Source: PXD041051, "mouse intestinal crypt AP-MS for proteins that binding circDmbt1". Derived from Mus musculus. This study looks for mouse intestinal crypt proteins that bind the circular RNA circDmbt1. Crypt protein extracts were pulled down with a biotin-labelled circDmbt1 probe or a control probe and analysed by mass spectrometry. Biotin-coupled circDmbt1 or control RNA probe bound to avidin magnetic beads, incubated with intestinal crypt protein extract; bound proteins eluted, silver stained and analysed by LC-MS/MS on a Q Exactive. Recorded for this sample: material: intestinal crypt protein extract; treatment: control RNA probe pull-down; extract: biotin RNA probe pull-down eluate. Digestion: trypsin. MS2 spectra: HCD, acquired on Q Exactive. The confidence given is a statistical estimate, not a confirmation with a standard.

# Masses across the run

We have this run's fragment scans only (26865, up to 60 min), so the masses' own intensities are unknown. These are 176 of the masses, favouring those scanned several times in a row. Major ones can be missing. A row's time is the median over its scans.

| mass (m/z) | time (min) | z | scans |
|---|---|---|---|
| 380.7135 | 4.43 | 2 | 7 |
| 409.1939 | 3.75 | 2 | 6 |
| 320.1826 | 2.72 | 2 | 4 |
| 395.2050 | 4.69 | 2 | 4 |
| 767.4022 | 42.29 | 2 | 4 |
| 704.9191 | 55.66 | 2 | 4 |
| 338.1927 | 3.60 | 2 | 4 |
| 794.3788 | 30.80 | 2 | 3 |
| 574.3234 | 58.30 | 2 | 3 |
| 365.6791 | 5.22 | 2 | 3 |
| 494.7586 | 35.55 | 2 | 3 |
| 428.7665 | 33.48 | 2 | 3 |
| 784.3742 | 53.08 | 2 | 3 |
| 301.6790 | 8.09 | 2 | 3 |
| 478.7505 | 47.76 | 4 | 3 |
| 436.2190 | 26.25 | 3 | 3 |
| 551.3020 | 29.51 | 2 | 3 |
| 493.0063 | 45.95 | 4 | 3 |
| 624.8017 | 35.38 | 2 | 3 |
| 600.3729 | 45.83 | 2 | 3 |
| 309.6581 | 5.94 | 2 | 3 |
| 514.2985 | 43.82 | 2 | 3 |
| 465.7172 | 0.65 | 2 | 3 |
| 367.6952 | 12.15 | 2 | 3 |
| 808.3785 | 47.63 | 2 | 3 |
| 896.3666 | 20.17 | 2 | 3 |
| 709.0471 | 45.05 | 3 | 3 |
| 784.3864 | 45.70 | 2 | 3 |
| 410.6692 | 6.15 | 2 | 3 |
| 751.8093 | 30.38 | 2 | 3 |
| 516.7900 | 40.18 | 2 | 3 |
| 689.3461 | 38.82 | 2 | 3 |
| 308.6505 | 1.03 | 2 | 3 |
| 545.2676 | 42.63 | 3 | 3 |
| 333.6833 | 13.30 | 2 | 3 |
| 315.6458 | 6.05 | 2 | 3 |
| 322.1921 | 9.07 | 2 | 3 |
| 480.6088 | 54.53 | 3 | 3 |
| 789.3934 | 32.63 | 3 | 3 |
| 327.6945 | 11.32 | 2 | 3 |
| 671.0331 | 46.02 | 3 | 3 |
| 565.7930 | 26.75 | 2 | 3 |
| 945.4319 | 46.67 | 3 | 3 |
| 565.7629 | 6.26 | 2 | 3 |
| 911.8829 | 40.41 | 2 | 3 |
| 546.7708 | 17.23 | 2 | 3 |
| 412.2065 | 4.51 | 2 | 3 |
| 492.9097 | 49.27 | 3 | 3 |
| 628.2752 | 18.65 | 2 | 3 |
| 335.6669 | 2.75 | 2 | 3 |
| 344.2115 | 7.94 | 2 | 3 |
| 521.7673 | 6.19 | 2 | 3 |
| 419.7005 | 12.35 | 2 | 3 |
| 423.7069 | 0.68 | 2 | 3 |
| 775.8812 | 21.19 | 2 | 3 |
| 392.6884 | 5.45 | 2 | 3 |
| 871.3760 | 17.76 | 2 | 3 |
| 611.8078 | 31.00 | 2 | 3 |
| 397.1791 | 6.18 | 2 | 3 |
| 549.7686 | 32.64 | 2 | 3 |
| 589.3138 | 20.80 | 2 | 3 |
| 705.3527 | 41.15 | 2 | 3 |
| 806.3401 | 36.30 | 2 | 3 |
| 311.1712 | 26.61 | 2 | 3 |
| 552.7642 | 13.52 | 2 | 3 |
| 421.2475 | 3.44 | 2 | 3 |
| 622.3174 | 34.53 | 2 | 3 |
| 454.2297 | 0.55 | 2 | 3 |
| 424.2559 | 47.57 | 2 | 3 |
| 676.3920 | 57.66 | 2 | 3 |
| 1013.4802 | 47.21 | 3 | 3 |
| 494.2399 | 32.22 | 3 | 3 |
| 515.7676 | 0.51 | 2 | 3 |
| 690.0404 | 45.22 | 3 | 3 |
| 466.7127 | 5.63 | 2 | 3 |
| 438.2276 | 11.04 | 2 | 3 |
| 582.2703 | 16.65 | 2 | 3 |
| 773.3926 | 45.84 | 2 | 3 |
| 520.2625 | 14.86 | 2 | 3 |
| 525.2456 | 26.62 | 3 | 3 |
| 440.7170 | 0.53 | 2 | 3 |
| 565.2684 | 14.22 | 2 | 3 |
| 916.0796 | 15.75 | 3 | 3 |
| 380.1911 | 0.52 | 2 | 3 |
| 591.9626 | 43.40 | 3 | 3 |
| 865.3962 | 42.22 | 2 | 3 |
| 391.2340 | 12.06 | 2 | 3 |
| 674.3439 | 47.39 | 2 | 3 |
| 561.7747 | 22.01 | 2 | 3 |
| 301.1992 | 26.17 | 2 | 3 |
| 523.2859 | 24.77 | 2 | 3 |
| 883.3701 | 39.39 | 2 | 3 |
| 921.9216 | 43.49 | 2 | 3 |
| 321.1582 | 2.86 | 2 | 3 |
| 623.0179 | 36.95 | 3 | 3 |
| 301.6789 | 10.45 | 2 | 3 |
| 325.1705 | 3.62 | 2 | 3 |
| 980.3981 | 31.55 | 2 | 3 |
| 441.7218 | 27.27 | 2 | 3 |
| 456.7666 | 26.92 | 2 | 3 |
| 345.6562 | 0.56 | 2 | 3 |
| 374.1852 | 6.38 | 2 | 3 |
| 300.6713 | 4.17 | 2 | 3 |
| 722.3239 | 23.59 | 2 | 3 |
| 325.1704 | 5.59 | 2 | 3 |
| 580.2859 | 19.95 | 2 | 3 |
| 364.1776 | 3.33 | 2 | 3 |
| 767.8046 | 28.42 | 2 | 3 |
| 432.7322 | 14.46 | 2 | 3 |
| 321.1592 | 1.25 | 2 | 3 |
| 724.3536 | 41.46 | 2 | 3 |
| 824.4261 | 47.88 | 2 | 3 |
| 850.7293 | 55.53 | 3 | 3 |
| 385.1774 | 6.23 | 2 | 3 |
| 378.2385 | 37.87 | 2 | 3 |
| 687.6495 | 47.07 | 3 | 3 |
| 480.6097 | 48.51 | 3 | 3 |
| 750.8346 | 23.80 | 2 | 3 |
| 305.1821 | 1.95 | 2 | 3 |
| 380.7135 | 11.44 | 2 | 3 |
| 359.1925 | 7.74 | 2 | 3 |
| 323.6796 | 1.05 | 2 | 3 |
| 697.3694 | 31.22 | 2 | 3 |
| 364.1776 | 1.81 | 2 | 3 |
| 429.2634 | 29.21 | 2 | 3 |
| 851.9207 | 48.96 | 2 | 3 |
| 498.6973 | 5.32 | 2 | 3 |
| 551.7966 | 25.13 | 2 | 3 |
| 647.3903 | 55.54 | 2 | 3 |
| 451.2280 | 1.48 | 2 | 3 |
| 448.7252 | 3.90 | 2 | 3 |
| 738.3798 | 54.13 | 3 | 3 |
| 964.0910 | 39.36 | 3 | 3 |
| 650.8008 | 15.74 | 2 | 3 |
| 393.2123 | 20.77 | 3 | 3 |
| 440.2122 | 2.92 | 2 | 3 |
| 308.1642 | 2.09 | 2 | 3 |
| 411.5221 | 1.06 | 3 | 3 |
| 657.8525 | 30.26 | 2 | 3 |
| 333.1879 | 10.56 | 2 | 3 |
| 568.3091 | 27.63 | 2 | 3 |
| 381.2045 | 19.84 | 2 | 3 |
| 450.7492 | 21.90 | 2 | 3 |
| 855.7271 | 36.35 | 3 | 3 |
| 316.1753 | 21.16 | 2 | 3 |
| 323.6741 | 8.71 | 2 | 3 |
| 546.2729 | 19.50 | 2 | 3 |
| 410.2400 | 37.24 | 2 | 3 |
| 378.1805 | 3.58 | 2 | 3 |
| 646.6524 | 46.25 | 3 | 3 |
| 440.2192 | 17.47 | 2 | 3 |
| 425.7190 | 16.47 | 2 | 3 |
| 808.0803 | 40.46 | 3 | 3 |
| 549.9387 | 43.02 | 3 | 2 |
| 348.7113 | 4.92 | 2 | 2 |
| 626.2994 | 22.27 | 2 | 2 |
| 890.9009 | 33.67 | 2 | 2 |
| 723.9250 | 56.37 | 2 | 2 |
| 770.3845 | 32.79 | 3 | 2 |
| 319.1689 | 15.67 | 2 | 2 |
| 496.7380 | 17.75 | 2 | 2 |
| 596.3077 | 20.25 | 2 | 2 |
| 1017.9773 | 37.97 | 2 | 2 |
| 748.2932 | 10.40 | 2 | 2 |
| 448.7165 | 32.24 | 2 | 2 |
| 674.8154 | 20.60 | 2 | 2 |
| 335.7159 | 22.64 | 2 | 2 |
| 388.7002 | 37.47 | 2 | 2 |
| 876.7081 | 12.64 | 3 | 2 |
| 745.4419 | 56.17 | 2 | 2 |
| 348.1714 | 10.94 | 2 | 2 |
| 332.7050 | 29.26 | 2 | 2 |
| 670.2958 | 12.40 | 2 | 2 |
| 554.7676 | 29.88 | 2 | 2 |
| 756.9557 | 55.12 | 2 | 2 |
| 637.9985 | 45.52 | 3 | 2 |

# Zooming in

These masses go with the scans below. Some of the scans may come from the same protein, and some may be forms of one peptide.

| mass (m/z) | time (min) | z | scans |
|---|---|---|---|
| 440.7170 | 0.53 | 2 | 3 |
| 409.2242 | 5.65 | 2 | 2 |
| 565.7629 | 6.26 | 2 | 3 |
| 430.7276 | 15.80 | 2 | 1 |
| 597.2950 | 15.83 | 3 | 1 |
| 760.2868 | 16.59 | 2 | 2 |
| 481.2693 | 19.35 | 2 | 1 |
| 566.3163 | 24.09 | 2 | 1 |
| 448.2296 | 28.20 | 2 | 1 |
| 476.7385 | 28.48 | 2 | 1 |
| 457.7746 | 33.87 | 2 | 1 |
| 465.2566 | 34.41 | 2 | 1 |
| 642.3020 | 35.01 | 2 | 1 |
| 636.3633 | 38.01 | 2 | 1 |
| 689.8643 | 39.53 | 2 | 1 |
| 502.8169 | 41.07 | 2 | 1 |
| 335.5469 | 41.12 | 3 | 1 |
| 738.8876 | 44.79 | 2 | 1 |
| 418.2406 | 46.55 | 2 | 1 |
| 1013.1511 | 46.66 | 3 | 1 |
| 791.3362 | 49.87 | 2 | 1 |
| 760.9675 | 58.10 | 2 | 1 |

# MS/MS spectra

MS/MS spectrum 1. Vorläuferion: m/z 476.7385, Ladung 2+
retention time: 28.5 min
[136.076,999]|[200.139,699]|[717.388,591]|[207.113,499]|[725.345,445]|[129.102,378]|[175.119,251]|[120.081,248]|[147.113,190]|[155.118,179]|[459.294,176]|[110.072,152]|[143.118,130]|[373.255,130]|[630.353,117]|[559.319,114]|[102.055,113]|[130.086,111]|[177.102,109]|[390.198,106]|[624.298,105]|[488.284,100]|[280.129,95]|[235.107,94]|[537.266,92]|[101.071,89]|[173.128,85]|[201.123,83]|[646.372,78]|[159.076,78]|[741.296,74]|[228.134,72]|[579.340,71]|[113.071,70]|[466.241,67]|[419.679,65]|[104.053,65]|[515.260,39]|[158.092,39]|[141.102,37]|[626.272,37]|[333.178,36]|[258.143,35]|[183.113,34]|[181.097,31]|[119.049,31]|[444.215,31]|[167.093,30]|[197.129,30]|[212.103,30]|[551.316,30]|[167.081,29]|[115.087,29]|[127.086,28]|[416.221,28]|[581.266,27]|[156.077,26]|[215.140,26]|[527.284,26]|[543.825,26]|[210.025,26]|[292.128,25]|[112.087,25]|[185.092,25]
Match: [+57.0215]-GITSFGGEK - 70%
Peak labels:
200.14  a2+
725.35  y7+
129.10  y1-H2O+
120.08  imm F
147.11  y1+
102.06  imm E
130.09  y1-NH3+
390.20  y4+
624.30  y6+
537.27  y5+
228.13  b2+
333.18  y3+
258.14  y2-H2O+
292.13  internal SFG

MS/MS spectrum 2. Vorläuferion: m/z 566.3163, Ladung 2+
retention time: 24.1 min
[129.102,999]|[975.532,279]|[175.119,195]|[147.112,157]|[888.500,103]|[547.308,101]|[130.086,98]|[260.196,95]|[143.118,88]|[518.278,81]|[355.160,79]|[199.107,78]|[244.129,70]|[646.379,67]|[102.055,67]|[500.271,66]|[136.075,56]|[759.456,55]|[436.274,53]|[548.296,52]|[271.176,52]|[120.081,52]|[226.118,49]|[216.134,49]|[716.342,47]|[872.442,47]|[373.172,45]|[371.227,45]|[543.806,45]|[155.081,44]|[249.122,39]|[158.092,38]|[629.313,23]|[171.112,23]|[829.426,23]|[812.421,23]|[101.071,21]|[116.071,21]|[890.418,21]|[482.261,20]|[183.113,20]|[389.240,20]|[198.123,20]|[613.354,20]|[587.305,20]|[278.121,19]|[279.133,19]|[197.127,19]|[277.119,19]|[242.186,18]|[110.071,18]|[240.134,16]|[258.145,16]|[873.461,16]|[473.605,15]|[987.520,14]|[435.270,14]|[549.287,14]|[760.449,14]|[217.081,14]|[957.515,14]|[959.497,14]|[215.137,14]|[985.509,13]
Match: [+57.0215]-VSELKEELK - 90%
Peak labels:
129.10  a1+
975.53  y8+
147.11  y1+
888.50  y7+
130.09  y1-NH3+
260.20  y2+
518.28  y4+
355.16  b3-H2O+
244.13  b2+
646.38  y5+
102.06  imm E
500.27  y4-H2O+
759.46  y6+
226.12  b2-H2O+
216.13  a2+
872.44  b7+
373.17  b3+
371.23  y3-H2O+
389.24  y3+
242.19  y2-H2O+
240.13  internal KE-H2O
258.15  internal KE
217.08  internal SE
957.52  y8-H2O+
985.51  b8+

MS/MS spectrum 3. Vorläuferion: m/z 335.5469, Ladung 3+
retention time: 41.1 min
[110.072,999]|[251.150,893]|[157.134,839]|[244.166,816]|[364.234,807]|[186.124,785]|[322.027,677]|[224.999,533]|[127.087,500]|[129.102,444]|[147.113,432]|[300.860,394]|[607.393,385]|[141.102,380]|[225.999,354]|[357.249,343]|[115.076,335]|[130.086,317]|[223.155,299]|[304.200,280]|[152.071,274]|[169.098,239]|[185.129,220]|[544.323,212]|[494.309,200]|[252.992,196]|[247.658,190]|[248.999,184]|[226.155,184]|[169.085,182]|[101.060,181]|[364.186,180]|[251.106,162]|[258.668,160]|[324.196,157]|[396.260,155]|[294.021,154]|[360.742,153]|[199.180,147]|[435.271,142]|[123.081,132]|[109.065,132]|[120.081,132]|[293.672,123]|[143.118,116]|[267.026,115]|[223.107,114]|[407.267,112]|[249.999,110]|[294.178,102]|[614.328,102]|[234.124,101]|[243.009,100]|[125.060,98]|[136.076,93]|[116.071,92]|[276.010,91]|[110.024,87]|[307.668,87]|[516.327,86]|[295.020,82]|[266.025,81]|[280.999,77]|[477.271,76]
Match: NVAILHLPK - 99%
Peak labels:
110.07  imm H
244.17  y2+
364.23  internal ILH
186.12  a2+
129.10  y1-H2O+
147.11  y1+
607.39  y5+
357.25  y3+
130.09  y1-NH3+
304.20  y5++
494.31  y4+
247.66  y4++
226.16  y2-H2O+
396.26  y7++
360.74  y6++
435.27  internal AILH

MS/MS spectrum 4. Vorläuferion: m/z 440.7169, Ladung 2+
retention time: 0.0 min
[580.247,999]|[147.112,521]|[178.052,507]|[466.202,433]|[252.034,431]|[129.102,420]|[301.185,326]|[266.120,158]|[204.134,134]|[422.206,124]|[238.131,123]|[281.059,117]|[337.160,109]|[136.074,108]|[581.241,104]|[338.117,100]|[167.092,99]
Match: [+57.0215]-HAAENPGK - 40%; else H[+57.0215]AAENPGK - 30%
Too few site-determining ions to place the modification firmly.
Peak labels (best match):
580.25  b5+
147.11  y1+
466.20  b4+
129.10  y1-H2O+
301.19  y3+
266.12  b2+
204.13  y2+
238.13  a2+
337.16  b3+
167.09  a1+

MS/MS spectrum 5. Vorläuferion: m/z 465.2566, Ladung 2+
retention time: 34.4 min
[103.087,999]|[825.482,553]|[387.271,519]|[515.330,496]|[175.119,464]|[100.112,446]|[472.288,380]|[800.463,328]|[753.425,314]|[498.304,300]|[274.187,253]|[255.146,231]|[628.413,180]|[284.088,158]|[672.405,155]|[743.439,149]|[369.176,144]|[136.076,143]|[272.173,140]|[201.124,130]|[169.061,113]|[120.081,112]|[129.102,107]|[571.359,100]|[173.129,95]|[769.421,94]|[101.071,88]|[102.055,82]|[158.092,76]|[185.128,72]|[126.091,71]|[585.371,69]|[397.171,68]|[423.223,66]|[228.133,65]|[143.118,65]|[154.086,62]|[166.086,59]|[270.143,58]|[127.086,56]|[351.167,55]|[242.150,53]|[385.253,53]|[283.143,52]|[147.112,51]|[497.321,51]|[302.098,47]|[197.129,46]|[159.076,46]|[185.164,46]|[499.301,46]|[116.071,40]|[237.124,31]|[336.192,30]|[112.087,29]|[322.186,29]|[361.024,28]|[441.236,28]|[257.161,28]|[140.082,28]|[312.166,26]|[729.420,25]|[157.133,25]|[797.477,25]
Match: EGDLQLVR - 99%
Peak labels:
387.27  y3+
515.33  y4+
175.12  y1+
800.46  y7+
498.30  y4-NH3+
274.19  y2+
628.41  y5+
284.09  b3-H2O+
743.44  y6+
169.06  b2-H2O+
101.07  imm Q
102.06  a1+
158.09  y1-NH3+
397.17  b4-H2O+
497.32  y4-H2O+
302.10  b3+
159.08  a2+
112.09  imm R-NH3
257.16  y2-NH3+

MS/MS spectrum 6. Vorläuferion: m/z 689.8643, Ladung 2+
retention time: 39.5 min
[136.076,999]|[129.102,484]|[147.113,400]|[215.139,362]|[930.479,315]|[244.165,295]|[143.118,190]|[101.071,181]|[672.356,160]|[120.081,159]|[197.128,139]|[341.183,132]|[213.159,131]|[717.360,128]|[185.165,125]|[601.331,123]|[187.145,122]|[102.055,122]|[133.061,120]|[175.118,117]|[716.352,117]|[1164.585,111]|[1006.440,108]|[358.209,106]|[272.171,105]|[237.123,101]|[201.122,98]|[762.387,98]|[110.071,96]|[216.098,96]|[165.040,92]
Match: LTYATIDGSVNPK - 99%
Peak labels:
136.08  imm Y
129.10  y1-H2O+
147.11  y1+
215.14  b2+
930.48  y9+
244.17  y2+
197.13  b2-H2O+
341.18  y3-NH3+
601.33  y6+
187.15  a2+
716.35  y7+
1164.59  y11+
358.21  y3+

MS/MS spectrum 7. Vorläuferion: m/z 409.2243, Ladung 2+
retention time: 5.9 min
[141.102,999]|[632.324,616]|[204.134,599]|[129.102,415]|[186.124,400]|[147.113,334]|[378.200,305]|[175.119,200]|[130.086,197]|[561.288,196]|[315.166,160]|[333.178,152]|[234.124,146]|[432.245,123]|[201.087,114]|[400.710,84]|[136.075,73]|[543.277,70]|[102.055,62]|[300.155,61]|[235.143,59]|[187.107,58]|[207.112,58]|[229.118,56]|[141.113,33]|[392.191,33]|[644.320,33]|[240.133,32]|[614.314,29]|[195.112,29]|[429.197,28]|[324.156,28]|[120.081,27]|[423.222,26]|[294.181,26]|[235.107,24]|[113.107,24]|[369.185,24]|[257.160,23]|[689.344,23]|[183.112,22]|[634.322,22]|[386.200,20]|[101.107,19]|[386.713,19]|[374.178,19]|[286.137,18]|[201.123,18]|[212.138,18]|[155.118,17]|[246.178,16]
Match: [+57.0215]-KAEVEGK - 85%
Peak labels:
632.32  y6+
204.13  y2+
129.10  y1-H2O+
186.12  b1+
147.11  y1+
130.09  y1-NH3+
561.29  y5+
315.17  y3-H2O+
333.18  y3+
432.25  y4+
201.09  internal AE
400.71  precursor-NH3++
543.28  y5-H2O+
102.06  imm E
300.16  internal AEV
187.11  y2-NH3+
229.12  internal EV
240.13  b2-NH3+
614.31  b5+
429.20  internal AEVE
257.16  b2+
386.20  b3+
101.11  imm K
286.14  internal VEG
201.12  internal EV-CO

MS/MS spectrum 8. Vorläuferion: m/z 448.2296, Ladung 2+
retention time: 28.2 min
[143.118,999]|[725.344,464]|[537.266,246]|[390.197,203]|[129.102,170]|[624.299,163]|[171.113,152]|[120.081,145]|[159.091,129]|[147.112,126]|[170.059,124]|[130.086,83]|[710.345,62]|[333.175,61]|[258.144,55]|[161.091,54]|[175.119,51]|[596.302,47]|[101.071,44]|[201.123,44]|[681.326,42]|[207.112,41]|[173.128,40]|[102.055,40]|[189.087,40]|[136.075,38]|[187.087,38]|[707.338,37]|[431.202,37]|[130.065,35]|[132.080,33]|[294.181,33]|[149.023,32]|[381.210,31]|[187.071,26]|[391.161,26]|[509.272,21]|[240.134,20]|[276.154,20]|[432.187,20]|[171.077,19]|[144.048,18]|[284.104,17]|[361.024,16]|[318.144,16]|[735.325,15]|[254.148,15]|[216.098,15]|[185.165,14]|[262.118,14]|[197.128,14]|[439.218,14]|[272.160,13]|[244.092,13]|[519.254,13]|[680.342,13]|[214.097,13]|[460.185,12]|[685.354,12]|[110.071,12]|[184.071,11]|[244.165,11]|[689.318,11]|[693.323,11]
Match: GITSFGGEK - 99%
Peak labels:
143.12  a2+
725.34  y7+
537.27  y5+
390.20  y4+
129.10  y1-H2O+
624.30  y6+
171.11  b2+
120.08  imm F
147.11  y1+
130.09  y1-NH3+
333.18  y3+
258.14  y2-H2O+
161.09  internal TS-CO
102.06  imm E
189.09  internal TS
187.09  y4-NH3++
707.34  y7-H2O+
187.07  internal GE
391.16  internal FGGE
276.15  y2+
171.08  internal TS-H2O
254.15  b3-H2O+
262.12  internal FGG
439.22  precursor-H2O++
272.16  b3+
244.09  internal GGE
519.25  y5-H2O+
244.17  a3+

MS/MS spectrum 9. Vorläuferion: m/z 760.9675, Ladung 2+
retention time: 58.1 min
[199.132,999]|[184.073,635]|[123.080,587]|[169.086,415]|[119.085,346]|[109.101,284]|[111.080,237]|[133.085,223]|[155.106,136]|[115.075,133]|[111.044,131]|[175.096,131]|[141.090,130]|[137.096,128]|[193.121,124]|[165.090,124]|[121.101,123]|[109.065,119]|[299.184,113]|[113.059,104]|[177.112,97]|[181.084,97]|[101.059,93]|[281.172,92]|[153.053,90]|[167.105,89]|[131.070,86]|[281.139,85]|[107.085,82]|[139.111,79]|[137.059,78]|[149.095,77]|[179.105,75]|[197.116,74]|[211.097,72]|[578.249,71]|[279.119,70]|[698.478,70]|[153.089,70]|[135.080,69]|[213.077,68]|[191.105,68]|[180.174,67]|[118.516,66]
Match: none found

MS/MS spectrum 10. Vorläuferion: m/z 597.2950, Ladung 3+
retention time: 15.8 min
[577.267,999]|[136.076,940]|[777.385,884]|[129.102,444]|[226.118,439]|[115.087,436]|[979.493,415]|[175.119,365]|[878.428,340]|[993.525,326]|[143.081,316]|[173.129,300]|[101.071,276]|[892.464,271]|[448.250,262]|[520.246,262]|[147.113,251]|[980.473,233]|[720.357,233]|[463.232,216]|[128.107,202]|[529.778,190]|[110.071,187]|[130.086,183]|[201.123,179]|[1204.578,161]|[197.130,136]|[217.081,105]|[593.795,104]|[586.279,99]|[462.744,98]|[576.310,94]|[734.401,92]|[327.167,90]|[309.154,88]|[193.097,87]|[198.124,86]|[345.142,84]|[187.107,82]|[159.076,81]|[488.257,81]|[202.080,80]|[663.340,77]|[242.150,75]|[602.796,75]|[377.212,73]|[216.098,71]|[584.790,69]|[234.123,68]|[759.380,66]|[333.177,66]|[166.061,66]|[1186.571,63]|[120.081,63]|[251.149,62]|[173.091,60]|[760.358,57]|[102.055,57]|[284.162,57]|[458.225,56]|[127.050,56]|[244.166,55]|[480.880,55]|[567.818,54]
Match: AAVSEQPQTTGGSQATTR - 99%
Peak labels:
777.39  y8+
115.09  a2+
979.49  y10+
175.12  y1+
878.43  y9+
143.08  b2+
101.07  imm Q
448.25  y4+
720.36  y7+
1204.58  y12+
593.80  y12-H2O++
586.28  b6+
576.31  y5+
327.17  internal PQT
309.15  internal PQT-H2O
202.08  internal GGS
663.34  y6+
242.15  b3+
602.80  y12++
377.21  y3+
216.10  internal TGG
759.38  y8-H2O+
1186.57  y12-H2O+
760.36  y8-NH3+
102.06  imm E
458.23  b5+

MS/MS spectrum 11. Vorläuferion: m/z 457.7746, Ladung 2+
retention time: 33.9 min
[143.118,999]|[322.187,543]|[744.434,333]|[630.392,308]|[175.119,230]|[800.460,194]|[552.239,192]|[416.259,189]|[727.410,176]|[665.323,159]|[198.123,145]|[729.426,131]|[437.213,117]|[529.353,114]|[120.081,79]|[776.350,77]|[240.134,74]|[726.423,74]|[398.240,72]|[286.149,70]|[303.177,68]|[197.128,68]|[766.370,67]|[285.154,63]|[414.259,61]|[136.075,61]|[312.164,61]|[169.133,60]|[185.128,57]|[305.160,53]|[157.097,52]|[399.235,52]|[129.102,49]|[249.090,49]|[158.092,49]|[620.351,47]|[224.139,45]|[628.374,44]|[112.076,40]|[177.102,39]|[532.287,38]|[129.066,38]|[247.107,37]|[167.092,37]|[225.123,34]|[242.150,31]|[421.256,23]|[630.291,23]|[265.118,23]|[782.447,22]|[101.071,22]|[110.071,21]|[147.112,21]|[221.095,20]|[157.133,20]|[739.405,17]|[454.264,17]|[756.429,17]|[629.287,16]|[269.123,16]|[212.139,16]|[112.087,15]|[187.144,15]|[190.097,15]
Match: [+57.0215]-LNTLLQR - 90%
Peak labels:
143.12  a1+
744.43  y6+
630.39  y5+
175.12  y1+
416.26  y3+
727.41  y6-NH3+
726.42  y6-H2O+
286.15  y2-NH3+
303.18  y2+
285.15  b2+
399.24  y3-NH3+
158.09  y1-NH3+
242.15  internal LQ
101.07  imm Q
112.09  imm R-NH3

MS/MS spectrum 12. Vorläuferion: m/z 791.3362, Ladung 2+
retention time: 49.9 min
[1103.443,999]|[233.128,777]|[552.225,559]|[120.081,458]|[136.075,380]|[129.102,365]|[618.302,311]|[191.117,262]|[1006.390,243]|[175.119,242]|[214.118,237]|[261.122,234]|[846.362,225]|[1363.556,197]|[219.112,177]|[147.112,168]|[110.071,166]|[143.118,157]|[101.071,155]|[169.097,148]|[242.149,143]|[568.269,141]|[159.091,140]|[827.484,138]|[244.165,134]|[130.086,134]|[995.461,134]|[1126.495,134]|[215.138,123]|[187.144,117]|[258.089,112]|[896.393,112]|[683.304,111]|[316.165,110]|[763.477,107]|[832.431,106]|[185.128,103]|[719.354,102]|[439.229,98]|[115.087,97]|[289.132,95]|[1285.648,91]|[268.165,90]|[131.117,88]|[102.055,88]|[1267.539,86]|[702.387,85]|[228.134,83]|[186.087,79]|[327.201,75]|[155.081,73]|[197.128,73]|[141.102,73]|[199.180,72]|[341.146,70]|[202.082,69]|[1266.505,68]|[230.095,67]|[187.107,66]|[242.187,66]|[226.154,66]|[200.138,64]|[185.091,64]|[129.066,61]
Match: AFPYPC[+57.0215]YDEYTR - 99%
Peak labels:
1103.44  y8+
233.13  internal PY-CO
552.23  y8++
120.08  imm F
136.08  imm Y
191.12  a2+
1006.39  y7+
175.12  y1+
261.12  internal PY
846.36  y6+
1363.56  y10+
219.11  b2+
568.27  y4+
258.09  internal PC[+57.0215]
683.30  y5+
316.17  b3+
439.23  y3+
102.06  imm E
1266.51  y9+
230.10  internal PC[+57.0215]-CO

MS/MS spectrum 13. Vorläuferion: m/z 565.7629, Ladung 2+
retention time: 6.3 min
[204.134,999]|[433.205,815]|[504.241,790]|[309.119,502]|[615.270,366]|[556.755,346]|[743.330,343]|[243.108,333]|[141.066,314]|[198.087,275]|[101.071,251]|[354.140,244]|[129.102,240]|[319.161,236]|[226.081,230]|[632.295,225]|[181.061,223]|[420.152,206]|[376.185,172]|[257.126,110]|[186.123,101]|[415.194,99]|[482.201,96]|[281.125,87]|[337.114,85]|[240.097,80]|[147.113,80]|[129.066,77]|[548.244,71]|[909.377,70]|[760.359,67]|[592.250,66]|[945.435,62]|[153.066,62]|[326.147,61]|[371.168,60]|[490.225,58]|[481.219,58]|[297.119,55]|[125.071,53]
Match: no reliable match

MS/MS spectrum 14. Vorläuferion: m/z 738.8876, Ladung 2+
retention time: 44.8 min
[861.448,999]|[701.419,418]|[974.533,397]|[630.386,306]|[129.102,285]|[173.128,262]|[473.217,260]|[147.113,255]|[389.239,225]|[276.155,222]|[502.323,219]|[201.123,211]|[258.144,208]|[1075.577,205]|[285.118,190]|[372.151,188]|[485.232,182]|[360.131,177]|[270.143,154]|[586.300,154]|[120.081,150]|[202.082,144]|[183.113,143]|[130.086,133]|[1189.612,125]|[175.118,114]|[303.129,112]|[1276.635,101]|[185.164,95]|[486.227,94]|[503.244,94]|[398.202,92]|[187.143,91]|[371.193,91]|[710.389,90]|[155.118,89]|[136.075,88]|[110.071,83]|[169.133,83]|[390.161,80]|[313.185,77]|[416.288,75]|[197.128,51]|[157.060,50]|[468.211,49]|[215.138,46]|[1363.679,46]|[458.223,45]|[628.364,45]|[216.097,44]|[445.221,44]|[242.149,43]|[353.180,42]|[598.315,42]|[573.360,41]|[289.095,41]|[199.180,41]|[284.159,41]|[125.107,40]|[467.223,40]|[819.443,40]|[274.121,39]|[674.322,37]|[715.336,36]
Match: LSSNTIC[+57.0215]AGALIEK - 99%
Peak labels:
861.45  y8+
701.42  y7+
974.53  y9+
630.39  y6+
129.10  y1-H2O+
173.13  a2+
147.11  y1+
389.24  y3+
276.16  y2+
502.32  y4+
201.12  b2+
258.14  y2-H2O+
1075.58  y10+
285.12  internal SNT-H2O
485.23  b5-H2O+
360.13  internal C[+57.0215]AGA
270.14  b3-H2O+
202.08  internal SN
183.11  b2-H2O+
130.09  y1-NH3+
1189.61  y11+
303.13  internal SNT
503.24  b5+
187.14  internal TI-CO
390.16  internal SSNT
313.19  internal AGAL
197.13  internal TI-H2O
215.14  internal TI
1363.68  y13+
216.10  internal NT
242.15  internal GAL
598.32  b6-H2O+
573.36  y5+
289.10  internal C[+57.0215]AG
274.12  internal IC[+57.0215]

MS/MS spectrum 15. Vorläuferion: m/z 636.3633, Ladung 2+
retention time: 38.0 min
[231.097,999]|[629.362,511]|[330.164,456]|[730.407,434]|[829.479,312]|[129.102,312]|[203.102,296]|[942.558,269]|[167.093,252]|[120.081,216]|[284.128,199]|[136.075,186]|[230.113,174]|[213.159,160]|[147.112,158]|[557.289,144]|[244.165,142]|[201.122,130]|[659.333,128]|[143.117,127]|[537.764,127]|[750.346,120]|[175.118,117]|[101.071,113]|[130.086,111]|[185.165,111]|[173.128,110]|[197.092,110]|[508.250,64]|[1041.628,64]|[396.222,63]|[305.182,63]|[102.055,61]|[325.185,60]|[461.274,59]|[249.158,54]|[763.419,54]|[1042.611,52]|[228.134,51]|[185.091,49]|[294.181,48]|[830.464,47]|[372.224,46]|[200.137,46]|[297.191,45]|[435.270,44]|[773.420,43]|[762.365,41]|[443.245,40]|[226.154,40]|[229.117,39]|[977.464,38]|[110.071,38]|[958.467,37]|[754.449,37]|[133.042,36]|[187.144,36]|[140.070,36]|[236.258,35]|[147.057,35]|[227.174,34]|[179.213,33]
Match: TEVLVTPAGVASK - 99%
Peak labels:
231.10  b2+
629.36  y7+
330.16  b3+
730.41  y8+
829.48  y9+
129.10  y1-H2O+
203.10  a2+
942.56  y10+
213.16  internal VL
147.11  y1+
201.12  internal VT
130.09  y1-NH3+
185.17  internal VL-CO
173.13  internal VT-CO
1041.63  y11+
396.22  internal PAGVA
305.18  y3+
102.06  imm E
325.19  internal PAGV
461.27  y5+
228.13  internal AGV
443.25  b4+
229.12  internal EV

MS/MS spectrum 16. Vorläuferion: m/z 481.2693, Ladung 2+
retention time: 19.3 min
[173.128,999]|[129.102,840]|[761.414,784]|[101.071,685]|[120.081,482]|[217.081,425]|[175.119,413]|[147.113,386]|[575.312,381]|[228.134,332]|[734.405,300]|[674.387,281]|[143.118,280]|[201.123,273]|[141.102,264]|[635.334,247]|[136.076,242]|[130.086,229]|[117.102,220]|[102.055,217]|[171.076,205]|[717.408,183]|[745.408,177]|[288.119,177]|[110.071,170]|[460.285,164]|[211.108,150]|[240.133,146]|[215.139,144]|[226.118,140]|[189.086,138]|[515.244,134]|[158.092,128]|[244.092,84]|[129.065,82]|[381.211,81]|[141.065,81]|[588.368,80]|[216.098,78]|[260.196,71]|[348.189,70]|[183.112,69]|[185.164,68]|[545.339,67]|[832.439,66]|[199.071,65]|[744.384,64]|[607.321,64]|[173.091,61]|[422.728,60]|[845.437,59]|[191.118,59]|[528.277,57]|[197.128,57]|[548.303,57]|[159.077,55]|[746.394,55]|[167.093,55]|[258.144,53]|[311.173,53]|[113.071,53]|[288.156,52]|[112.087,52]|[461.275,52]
Match: VQVSSLNSK - 99%
Peak labels:
129.10  y1-H2O+
101.07  imm Q
147.11  y1+
228.13  b2+
734.41  y7+
635.33  y6+
130.09  y1-NH3+
211.11  b2-NH3+
348.19  y3+
422.73  y8-H2O++
845.44  y8-NH3+
548.30  y5+
461.28  y4+

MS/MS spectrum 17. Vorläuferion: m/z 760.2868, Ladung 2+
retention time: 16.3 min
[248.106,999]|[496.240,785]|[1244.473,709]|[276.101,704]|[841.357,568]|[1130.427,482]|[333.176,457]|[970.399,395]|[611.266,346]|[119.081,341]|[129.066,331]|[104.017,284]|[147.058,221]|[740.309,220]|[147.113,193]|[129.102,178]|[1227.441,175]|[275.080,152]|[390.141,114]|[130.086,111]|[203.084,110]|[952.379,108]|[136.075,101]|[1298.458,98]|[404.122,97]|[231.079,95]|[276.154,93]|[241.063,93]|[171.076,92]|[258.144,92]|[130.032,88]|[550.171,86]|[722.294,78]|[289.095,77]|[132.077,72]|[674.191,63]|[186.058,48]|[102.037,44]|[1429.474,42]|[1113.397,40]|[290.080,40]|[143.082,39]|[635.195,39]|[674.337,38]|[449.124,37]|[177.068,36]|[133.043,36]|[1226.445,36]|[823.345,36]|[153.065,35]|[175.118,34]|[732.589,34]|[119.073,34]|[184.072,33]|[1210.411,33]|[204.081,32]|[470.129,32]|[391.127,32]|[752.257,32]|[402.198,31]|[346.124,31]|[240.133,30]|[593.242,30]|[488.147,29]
Match: TC[+71.0371]NC[+57.0215]ETEDYGEK - 75%
Peak labels:
248.11  a2+
496.24  y4+
1244.47  y10+
276.10  b2+
841.36  y7+
1130.43  y9+
333.18  y3+
970.40  y8+
611.27  y5+
740.31  y6+
147.11  y1+
129.10  y1-H2O+
1227.44  y10-NH3+
275.08  internal NC[+57.0215]
390.14  b3+
130.09  y1-NH3+
136.08  imm Y
404.12  internal NC[+57.0215]E
276.15  y2+
258.14  y2-H2O+
550.17  b4+
722.29  y6-H2O+
289.10  internal C[+71.0371]N
1113.40  y9-NH3+
290.08  internal C[+57.0215]E
449.12  internal C[+71.0371]NC[+57.0215]
133.04  imm C(cam)
823.35  y7-H2O+
391.13  internal C[+57.0215]ET
346.12  internal TED

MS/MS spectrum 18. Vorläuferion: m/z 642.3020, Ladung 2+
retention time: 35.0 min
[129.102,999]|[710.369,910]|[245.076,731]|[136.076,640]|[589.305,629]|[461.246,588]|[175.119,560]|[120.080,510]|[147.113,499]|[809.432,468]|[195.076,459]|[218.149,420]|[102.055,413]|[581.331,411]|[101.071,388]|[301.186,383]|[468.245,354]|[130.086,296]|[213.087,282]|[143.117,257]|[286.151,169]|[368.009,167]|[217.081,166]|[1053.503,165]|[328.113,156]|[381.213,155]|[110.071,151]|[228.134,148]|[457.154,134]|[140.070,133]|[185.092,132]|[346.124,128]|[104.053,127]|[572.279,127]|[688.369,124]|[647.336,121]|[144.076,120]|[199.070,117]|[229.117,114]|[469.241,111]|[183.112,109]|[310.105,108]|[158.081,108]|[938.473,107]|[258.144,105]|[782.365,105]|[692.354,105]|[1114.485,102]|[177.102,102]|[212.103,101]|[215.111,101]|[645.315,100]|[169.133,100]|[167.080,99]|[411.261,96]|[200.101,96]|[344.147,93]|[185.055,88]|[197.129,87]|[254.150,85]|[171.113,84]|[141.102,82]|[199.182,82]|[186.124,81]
Match: ETDEVELSYAK - 99%
Peak labels:
129.10  y1-H2O+
710.37  y6+
136.08  imm Y
147.11  y1+
809.43  y7+
218.15  y2+
102.06  a1+
581.33  y5+
468.25  y4+
130.09  y1-NH3+
213.09  b2-H2O+
1053.50  y9+
328.11  b3-H2O+
381.21  y3+
457.15  b4-H2O+
346.12  b3+
938.47  y8+
692.35  y6-H2O+
344.15  internal DEV

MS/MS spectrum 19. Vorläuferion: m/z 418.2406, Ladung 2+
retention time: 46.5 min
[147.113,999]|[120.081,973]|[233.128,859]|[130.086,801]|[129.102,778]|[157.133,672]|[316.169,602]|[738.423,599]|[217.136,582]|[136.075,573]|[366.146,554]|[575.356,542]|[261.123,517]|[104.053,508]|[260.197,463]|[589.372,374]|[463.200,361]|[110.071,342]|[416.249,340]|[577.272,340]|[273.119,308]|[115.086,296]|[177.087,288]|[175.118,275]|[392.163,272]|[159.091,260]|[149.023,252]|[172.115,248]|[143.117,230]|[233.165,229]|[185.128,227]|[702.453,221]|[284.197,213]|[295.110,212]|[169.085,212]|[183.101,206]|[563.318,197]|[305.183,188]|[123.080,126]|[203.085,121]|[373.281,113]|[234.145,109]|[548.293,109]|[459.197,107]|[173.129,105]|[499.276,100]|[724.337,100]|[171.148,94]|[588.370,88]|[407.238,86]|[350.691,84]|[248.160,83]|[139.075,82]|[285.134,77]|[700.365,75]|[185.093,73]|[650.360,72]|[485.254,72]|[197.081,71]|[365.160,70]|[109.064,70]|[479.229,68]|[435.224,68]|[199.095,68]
Match: PYMALLK - 99%
Peak labels:
147.11  y1+
233.13  a2+
130.09  y1-NH3+
129.10  y1-H2O+
316.17  internal MAL
738.42  y6+
136.08  imm Y
366.15  internal YMA
575.36  y5+
261.12  b2+
104.05  imm M
260.20  y2+
463.20  b4+
392.16  b3+
373.28  y3+
479.23  internal YMAL

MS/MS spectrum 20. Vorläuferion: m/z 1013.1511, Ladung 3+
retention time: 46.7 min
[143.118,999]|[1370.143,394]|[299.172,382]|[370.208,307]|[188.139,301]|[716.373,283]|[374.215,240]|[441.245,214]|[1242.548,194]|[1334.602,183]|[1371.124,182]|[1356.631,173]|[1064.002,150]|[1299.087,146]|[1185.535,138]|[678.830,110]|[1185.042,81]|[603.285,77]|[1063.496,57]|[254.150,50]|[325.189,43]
Match: [+57.0215]-LQAALDNEAGGRPAMEPGNGSLDLGGDAAGR - 35%
Peak labels:
143.12  a1+
1370.14  y29++
299.17  b2+
370.21  b3+
716.37  y8+
374.22  y4+
441.25  b4+
1242.55  y26++
1334.60  y28++
1356.63  y15+
1299.09  y27++
1185.54  y13-NH3+
678.83  y15++
1185.04  y25++
603.29  y7+
1063.50  y23++

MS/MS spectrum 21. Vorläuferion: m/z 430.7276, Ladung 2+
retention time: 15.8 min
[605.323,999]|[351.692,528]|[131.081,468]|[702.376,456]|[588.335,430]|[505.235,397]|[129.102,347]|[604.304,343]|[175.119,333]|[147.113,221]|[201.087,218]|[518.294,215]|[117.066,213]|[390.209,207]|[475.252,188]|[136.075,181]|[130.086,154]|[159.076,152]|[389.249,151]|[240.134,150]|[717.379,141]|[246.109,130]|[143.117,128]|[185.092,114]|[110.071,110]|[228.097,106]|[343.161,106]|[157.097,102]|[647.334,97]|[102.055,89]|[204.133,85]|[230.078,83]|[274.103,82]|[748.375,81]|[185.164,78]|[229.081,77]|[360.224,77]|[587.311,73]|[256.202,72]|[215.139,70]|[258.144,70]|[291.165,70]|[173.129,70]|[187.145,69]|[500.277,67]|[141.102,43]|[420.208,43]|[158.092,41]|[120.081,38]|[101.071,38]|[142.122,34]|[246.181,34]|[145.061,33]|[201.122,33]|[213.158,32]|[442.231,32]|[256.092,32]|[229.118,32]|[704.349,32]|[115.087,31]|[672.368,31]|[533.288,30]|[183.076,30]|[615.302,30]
Match: SAPSETLR - 98%
Peak labels:
605.32  y5+
351.69  y6++
131.08  a2+
702.38  y6+
175.12  y1+
518.29  y4+
159.08  b2+
389.25  y3+
343.16  b4+
102.06  imm E
587.31  y5-H2O+
500.28  y4-H2O+
158.09  y1-NH3+

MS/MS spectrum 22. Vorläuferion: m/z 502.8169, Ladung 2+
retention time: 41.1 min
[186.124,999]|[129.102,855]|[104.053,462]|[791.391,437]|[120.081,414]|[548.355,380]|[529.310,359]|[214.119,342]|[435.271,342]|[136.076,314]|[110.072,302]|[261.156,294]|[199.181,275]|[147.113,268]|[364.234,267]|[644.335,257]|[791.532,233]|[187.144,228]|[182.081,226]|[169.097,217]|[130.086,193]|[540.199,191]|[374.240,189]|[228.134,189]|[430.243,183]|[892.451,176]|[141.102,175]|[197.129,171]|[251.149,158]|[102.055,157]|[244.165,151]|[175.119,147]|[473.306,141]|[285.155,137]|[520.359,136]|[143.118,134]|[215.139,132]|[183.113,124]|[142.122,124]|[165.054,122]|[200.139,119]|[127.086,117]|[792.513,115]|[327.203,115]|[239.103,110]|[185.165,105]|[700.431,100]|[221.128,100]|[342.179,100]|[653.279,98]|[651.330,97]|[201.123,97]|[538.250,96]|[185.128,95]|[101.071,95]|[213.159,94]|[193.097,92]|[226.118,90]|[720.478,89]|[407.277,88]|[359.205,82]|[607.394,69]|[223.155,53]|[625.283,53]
Same neutral mass as scan 3, at another charge and at about the same time. Shared peaks include that scan's y1+, y2+ and y5+.
Match: NVAILHLPK - 98%
Peak labels:
186.12  a2+
129.10  y1-H2O+
214.12  b2+
110.07  imm H
147.11  y1+
130.09  y1-NH3+
244.17  y2+
285.16  b3+
720.48  y6+
607.39  y5+

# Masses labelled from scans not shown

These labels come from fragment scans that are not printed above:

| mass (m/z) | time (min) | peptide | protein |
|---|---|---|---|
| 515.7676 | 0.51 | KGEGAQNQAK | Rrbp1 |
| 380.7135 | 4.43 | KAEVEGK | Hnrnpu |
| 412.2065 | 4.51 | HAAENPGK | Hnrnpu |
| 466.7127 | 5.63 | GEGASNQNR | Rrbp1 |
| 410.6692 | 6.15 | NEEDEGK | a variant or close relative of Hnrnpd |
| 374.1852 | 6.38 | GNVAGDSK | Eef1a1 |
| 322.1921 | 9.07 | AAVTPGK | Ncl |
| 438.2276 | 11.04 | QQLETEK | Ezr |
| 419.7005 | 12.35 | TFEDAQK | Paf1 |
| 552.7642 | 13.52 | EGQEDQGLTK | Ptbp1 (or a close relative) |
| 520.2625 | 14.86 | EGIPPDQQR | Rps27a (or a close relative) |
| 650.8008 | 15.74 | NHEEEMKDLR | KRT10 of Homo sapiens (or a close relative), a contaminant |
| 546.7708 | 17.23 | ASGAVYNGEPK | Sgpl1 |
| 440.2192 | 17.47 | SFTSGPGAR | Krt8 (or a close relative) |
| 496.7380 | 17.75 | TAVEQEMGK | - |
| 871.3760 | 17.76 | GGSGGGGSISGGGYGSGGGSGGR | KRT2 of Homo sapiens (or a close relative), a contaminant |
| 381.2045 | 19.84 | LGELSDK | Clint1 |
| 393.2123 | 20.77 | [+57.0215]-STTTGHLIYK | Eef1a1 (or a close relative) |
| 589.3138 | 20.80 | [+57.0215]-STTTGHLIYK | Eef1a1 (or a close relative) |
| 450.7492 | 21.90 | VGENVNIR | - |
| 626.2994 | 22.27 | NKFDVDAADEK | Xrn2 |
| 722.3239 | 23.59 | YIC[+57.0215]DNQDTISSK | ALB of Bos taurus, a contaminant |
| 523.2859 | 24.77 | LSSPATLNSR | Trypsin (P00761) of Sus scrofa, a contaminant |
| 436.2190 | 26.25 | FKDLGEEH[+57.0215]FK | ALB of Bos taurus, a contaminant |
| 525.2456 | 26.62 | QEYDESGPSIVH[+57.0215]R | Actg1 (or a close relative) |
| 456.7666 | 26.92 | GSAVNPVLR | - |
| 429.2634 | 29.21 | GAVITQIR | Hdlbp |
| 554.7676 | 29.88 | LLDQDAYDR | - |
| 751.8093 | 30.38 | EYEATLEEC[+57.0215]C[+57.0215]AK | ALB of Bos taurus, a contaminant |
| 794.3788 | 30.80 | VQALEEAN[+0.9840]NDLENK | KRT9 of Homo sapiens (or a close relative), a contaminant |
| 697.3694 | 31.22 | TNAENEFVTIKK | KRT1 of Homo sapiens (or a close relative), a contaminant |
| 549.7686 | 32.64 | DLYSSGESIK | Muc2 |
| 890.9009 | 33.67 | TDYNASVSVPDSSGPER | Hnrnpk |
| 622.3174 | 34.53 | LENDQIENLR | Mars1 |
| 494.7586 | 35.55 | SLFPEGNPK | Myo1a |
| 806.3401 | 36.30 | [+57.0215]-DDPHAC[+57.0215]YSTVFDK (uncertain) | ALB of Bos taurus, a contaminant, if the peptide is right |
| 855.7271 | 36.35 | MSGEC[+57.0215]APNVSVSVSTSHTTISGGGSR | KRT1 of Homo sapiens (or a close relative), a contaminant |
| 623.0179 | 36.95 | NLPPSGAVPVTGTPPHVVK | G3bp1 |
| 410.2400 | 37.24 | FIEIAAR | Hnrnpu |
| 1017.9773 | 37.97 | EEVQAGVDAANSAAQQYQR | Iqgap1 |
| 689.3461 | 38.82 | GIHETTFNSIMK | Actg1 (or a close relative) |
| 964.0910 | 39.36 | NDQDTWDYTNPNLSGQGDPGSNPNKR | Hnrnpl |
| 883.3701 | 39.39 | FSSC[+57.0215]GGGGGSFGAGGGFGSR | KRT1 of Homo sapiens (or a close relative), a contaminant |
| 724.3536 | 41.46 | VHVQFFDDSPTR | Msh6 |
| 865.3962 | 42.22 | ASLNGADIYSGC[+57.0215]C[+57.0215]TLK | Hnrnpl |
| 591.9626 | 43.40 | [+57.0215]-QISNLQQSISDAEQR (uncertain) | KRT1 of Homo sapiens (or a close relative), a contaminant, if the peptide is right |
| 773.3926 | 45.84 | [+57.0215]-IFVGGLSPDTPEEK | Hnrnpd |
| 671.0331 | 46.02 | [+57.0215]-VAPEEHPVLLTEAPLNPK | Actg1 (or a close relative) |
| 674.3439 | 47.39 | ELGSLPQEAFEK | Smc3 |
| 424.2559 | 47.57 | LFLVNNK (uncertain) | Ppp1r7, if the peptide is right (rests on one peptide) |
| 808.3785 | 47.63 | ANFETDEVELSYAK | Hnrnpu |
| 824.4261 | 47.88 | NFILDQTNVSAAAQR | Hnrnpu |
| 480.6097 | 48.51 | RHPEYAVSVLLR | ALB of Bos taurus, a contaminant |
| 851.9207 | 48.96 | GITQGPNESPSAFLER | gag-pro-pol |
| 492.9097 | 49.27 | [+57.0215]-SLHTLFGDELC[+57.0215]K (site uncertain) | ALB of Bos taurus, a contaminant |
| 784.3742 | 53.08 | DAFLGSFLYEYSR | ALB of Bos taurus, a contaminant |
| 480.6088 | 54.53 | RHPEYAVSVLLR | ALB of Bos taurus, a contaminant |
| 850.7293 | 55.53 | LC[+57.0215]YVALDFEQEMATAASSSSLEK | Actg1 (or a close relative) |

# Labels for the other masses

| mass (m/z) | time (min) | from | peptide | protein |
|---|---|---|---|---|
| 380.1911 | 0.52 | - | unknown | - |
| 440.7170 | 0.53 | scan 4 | [+57.0215]-HAAENPGK (only a guess) | Hnrnpu, if the peptide is right |
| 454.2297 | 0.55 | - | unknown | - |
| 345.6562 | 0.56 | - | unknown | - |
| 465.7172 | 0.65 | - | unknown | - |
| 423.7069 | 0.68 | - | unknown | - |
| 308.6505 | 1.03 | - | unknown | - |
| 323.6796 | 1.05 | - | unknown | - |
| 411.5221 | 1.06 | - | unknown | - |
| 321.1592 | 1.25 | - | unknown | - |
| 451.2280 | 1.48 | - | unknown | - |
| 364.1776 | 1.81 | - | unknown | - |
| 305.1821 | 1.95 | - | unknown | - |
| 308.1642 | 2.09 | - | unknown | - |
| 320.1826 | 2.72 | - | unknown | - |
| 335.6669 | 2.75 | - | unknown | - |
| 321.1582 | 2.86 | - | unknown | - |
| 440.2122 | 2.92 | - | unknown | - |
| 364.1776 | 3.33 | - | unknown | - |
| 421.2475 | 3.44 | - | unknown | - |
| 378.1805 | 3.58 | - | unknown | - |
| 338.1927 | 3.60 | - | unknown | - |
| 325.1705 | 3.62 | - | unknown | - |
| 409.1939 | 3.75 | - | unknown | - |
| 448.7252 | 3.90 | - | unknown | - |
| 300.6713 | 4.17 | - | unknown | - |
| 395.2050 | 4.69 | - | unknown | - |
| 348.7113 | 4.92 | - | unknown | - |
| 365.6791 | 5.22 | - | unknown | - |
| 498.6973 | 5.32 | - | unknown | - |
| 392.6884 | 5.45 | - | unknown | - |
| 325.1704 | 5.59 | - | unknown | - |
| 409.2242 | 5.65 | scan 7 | [+57.0215]-KAEVEGK | Hnrnpu |
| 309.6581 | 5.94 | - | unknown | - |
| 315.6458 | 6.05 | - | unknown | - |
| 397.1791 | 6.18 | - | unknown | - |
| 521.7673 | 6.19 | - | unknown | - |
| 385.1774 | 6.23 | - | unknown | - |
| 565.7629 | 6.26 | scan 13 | unknown | - |
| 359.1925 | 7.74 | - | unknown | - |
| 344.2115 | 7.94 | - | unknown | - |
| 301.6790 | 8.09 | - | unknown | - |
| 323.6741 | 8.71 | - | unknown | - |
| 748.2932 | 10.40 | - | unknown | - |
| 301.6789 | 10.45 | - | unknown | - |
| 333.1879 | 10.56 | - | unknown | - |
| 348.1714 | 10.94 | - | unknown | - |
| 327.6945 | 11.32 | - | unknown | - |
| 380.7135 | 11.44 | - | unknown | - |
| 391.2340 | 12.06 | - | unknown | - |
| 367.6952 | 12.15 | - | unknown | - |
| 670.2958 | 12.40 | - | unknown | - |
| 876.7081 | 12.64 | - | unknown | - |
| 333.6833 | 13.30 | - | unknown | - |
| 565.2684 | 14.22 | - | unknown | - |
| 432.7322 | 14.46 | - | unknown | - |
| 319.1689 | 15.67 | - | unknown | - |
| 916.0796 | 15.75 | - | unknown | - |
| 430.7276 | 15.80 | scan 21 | SAPSETLR | Gzma |
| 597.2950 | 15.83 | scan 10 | AAVSEQPQTTGGSQATTR | Lad1 |
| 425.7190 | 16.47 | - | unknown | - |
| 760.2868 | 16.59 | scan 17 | TC[+71.0371]NC[+57.0215]ETEDYGEK (uncertain) | Hnrnpu, if the peptide is right |
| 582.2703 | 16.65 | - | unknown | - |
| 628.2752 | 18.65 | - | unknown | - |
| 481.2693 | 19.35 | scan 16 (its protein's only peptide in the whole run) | VQVSSLNSK | Recql5 (rests on one peptide) |
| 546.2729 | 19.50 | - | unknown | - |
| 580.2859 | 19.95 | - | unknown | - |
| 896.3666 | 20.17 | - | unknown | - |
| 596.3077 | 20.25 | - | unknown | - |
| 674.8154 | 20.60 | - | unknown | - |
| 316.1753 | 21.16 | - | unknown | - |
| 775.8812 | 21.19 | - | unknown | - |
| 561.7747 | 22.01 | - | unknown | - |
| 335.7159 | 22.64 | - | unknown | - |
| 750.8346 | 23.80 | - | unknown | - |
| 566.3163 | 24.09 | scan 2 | [+57.0215]-VSELKEELK | Hnrnpu |
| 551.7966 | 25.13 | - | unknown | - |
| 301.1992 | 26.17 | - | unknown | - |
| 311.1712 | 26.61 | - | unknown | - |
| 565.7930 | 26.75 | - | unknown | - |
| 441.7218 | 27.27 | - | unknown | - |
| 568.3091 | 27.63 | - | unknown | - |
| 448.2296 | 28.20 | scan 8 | GITSFGGEK | Gzma |
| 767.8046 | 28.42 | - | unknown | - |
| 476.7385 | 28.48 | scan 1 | [+57.0215]-GITSFGGEK (uncertain) | Gzma, if the peptide is right |
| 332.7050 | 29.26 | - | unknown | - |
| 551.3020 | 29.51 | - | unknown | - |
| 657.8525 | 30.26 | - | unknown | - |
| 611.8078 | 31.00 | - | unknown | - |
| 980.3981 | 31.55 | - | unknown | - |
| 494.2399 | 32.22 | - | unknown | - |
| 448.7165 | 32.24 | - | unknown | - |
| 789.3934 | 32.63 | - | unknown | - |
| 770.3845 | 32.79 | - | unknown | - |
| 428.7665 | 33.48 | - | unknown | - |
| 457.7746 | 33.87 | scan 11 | [+57.0215]-LNTLLQR | Hnrnpu |
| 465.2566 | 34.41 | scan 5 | EGDLQLVR | Gzma |
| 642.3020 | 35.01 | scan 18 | ETDEVELSYAK | Hnrnpu |
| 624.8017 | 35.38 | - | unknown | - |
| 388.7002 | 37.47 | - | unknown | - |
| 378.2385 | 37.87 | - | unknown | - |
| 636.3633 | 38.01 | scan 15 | TEVLVTPAGVASK | Lad1 |
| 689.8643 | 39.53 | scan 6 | LTYATIDGSVNPK | Ttf2 |
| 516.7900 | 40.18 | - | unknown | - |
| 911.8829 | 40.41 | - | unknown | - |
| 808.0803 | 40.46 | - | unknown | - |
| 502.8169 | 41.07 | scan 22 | NVAILHLPK | Gzma |
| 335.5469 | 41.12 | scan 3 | NVAILHLPK | Gzma |
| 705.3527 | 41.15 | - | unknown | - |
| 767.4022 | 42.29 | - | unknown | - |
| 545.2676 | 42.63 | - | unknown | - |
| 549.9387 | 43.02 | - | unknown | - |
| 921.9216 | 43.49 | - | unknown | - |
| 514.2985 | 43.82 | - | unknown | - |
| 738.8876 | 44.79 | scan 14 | LSSNTIC[+57.0215]AGALIEK | Gzma |
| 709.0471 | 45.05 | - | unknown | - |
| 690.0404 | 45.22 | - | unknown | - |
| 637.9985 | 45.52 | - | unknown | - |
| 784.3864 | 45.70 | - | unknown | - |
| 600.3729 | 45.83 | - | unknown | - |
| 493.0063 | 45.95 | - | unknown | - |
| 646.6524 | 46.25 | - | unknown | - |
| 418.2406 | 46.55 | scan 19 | PYMALLK | Gzma |
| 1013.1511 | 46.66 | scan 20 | [+57.0215]-LQAALDNEAGGRPAMEPGNGSLDLGGDAAGR (only a guess) | Hnrnpu, if the peptide is right |
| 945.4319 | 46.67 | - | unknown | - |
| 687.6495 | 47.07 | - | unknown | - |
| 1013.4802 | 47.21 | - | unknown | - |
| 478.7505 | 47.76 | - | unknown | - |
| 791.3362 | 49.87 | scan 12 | AFPYPC[+57.0215]YDEYTR | Gzma |
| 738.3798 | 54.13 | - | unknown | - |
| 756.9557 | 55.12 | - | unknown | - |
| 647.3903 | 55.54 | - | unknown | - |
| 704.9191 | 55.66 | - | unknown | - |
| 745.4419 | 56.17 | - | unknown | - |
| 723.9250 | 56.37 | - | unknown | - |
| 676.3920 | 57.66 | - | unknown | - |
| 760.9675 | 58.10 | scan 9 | unknown | - |
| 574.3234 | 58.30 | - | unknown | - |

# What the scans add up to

- Scans 2, 7, 11 and 18: 4 peptides of Heterogeneous nuclear ribonucleoprotein U (Hnrnpu, Q8VEK3). These scans cover residues 13-21, 389-399, 528-534 and 596-602 of its 800 residues. Scans 4, 17 and 20 may belong here too.
- Scans 3, 5, 8, 12, 14, 19, 21 and 22: 7 peptides of Granzyme A (Gzma, P11032). These scans cover residues 41-61, 99-118, 128-136, 159-166 and 223-231 of its 260 residues. Scan 1 may belong here too.
- Scans 10 and 15: 2 peptides of Ladinin-1 (Lad1, P57016). These scans cover residues 300-317 and 440-452 of its 528 residues.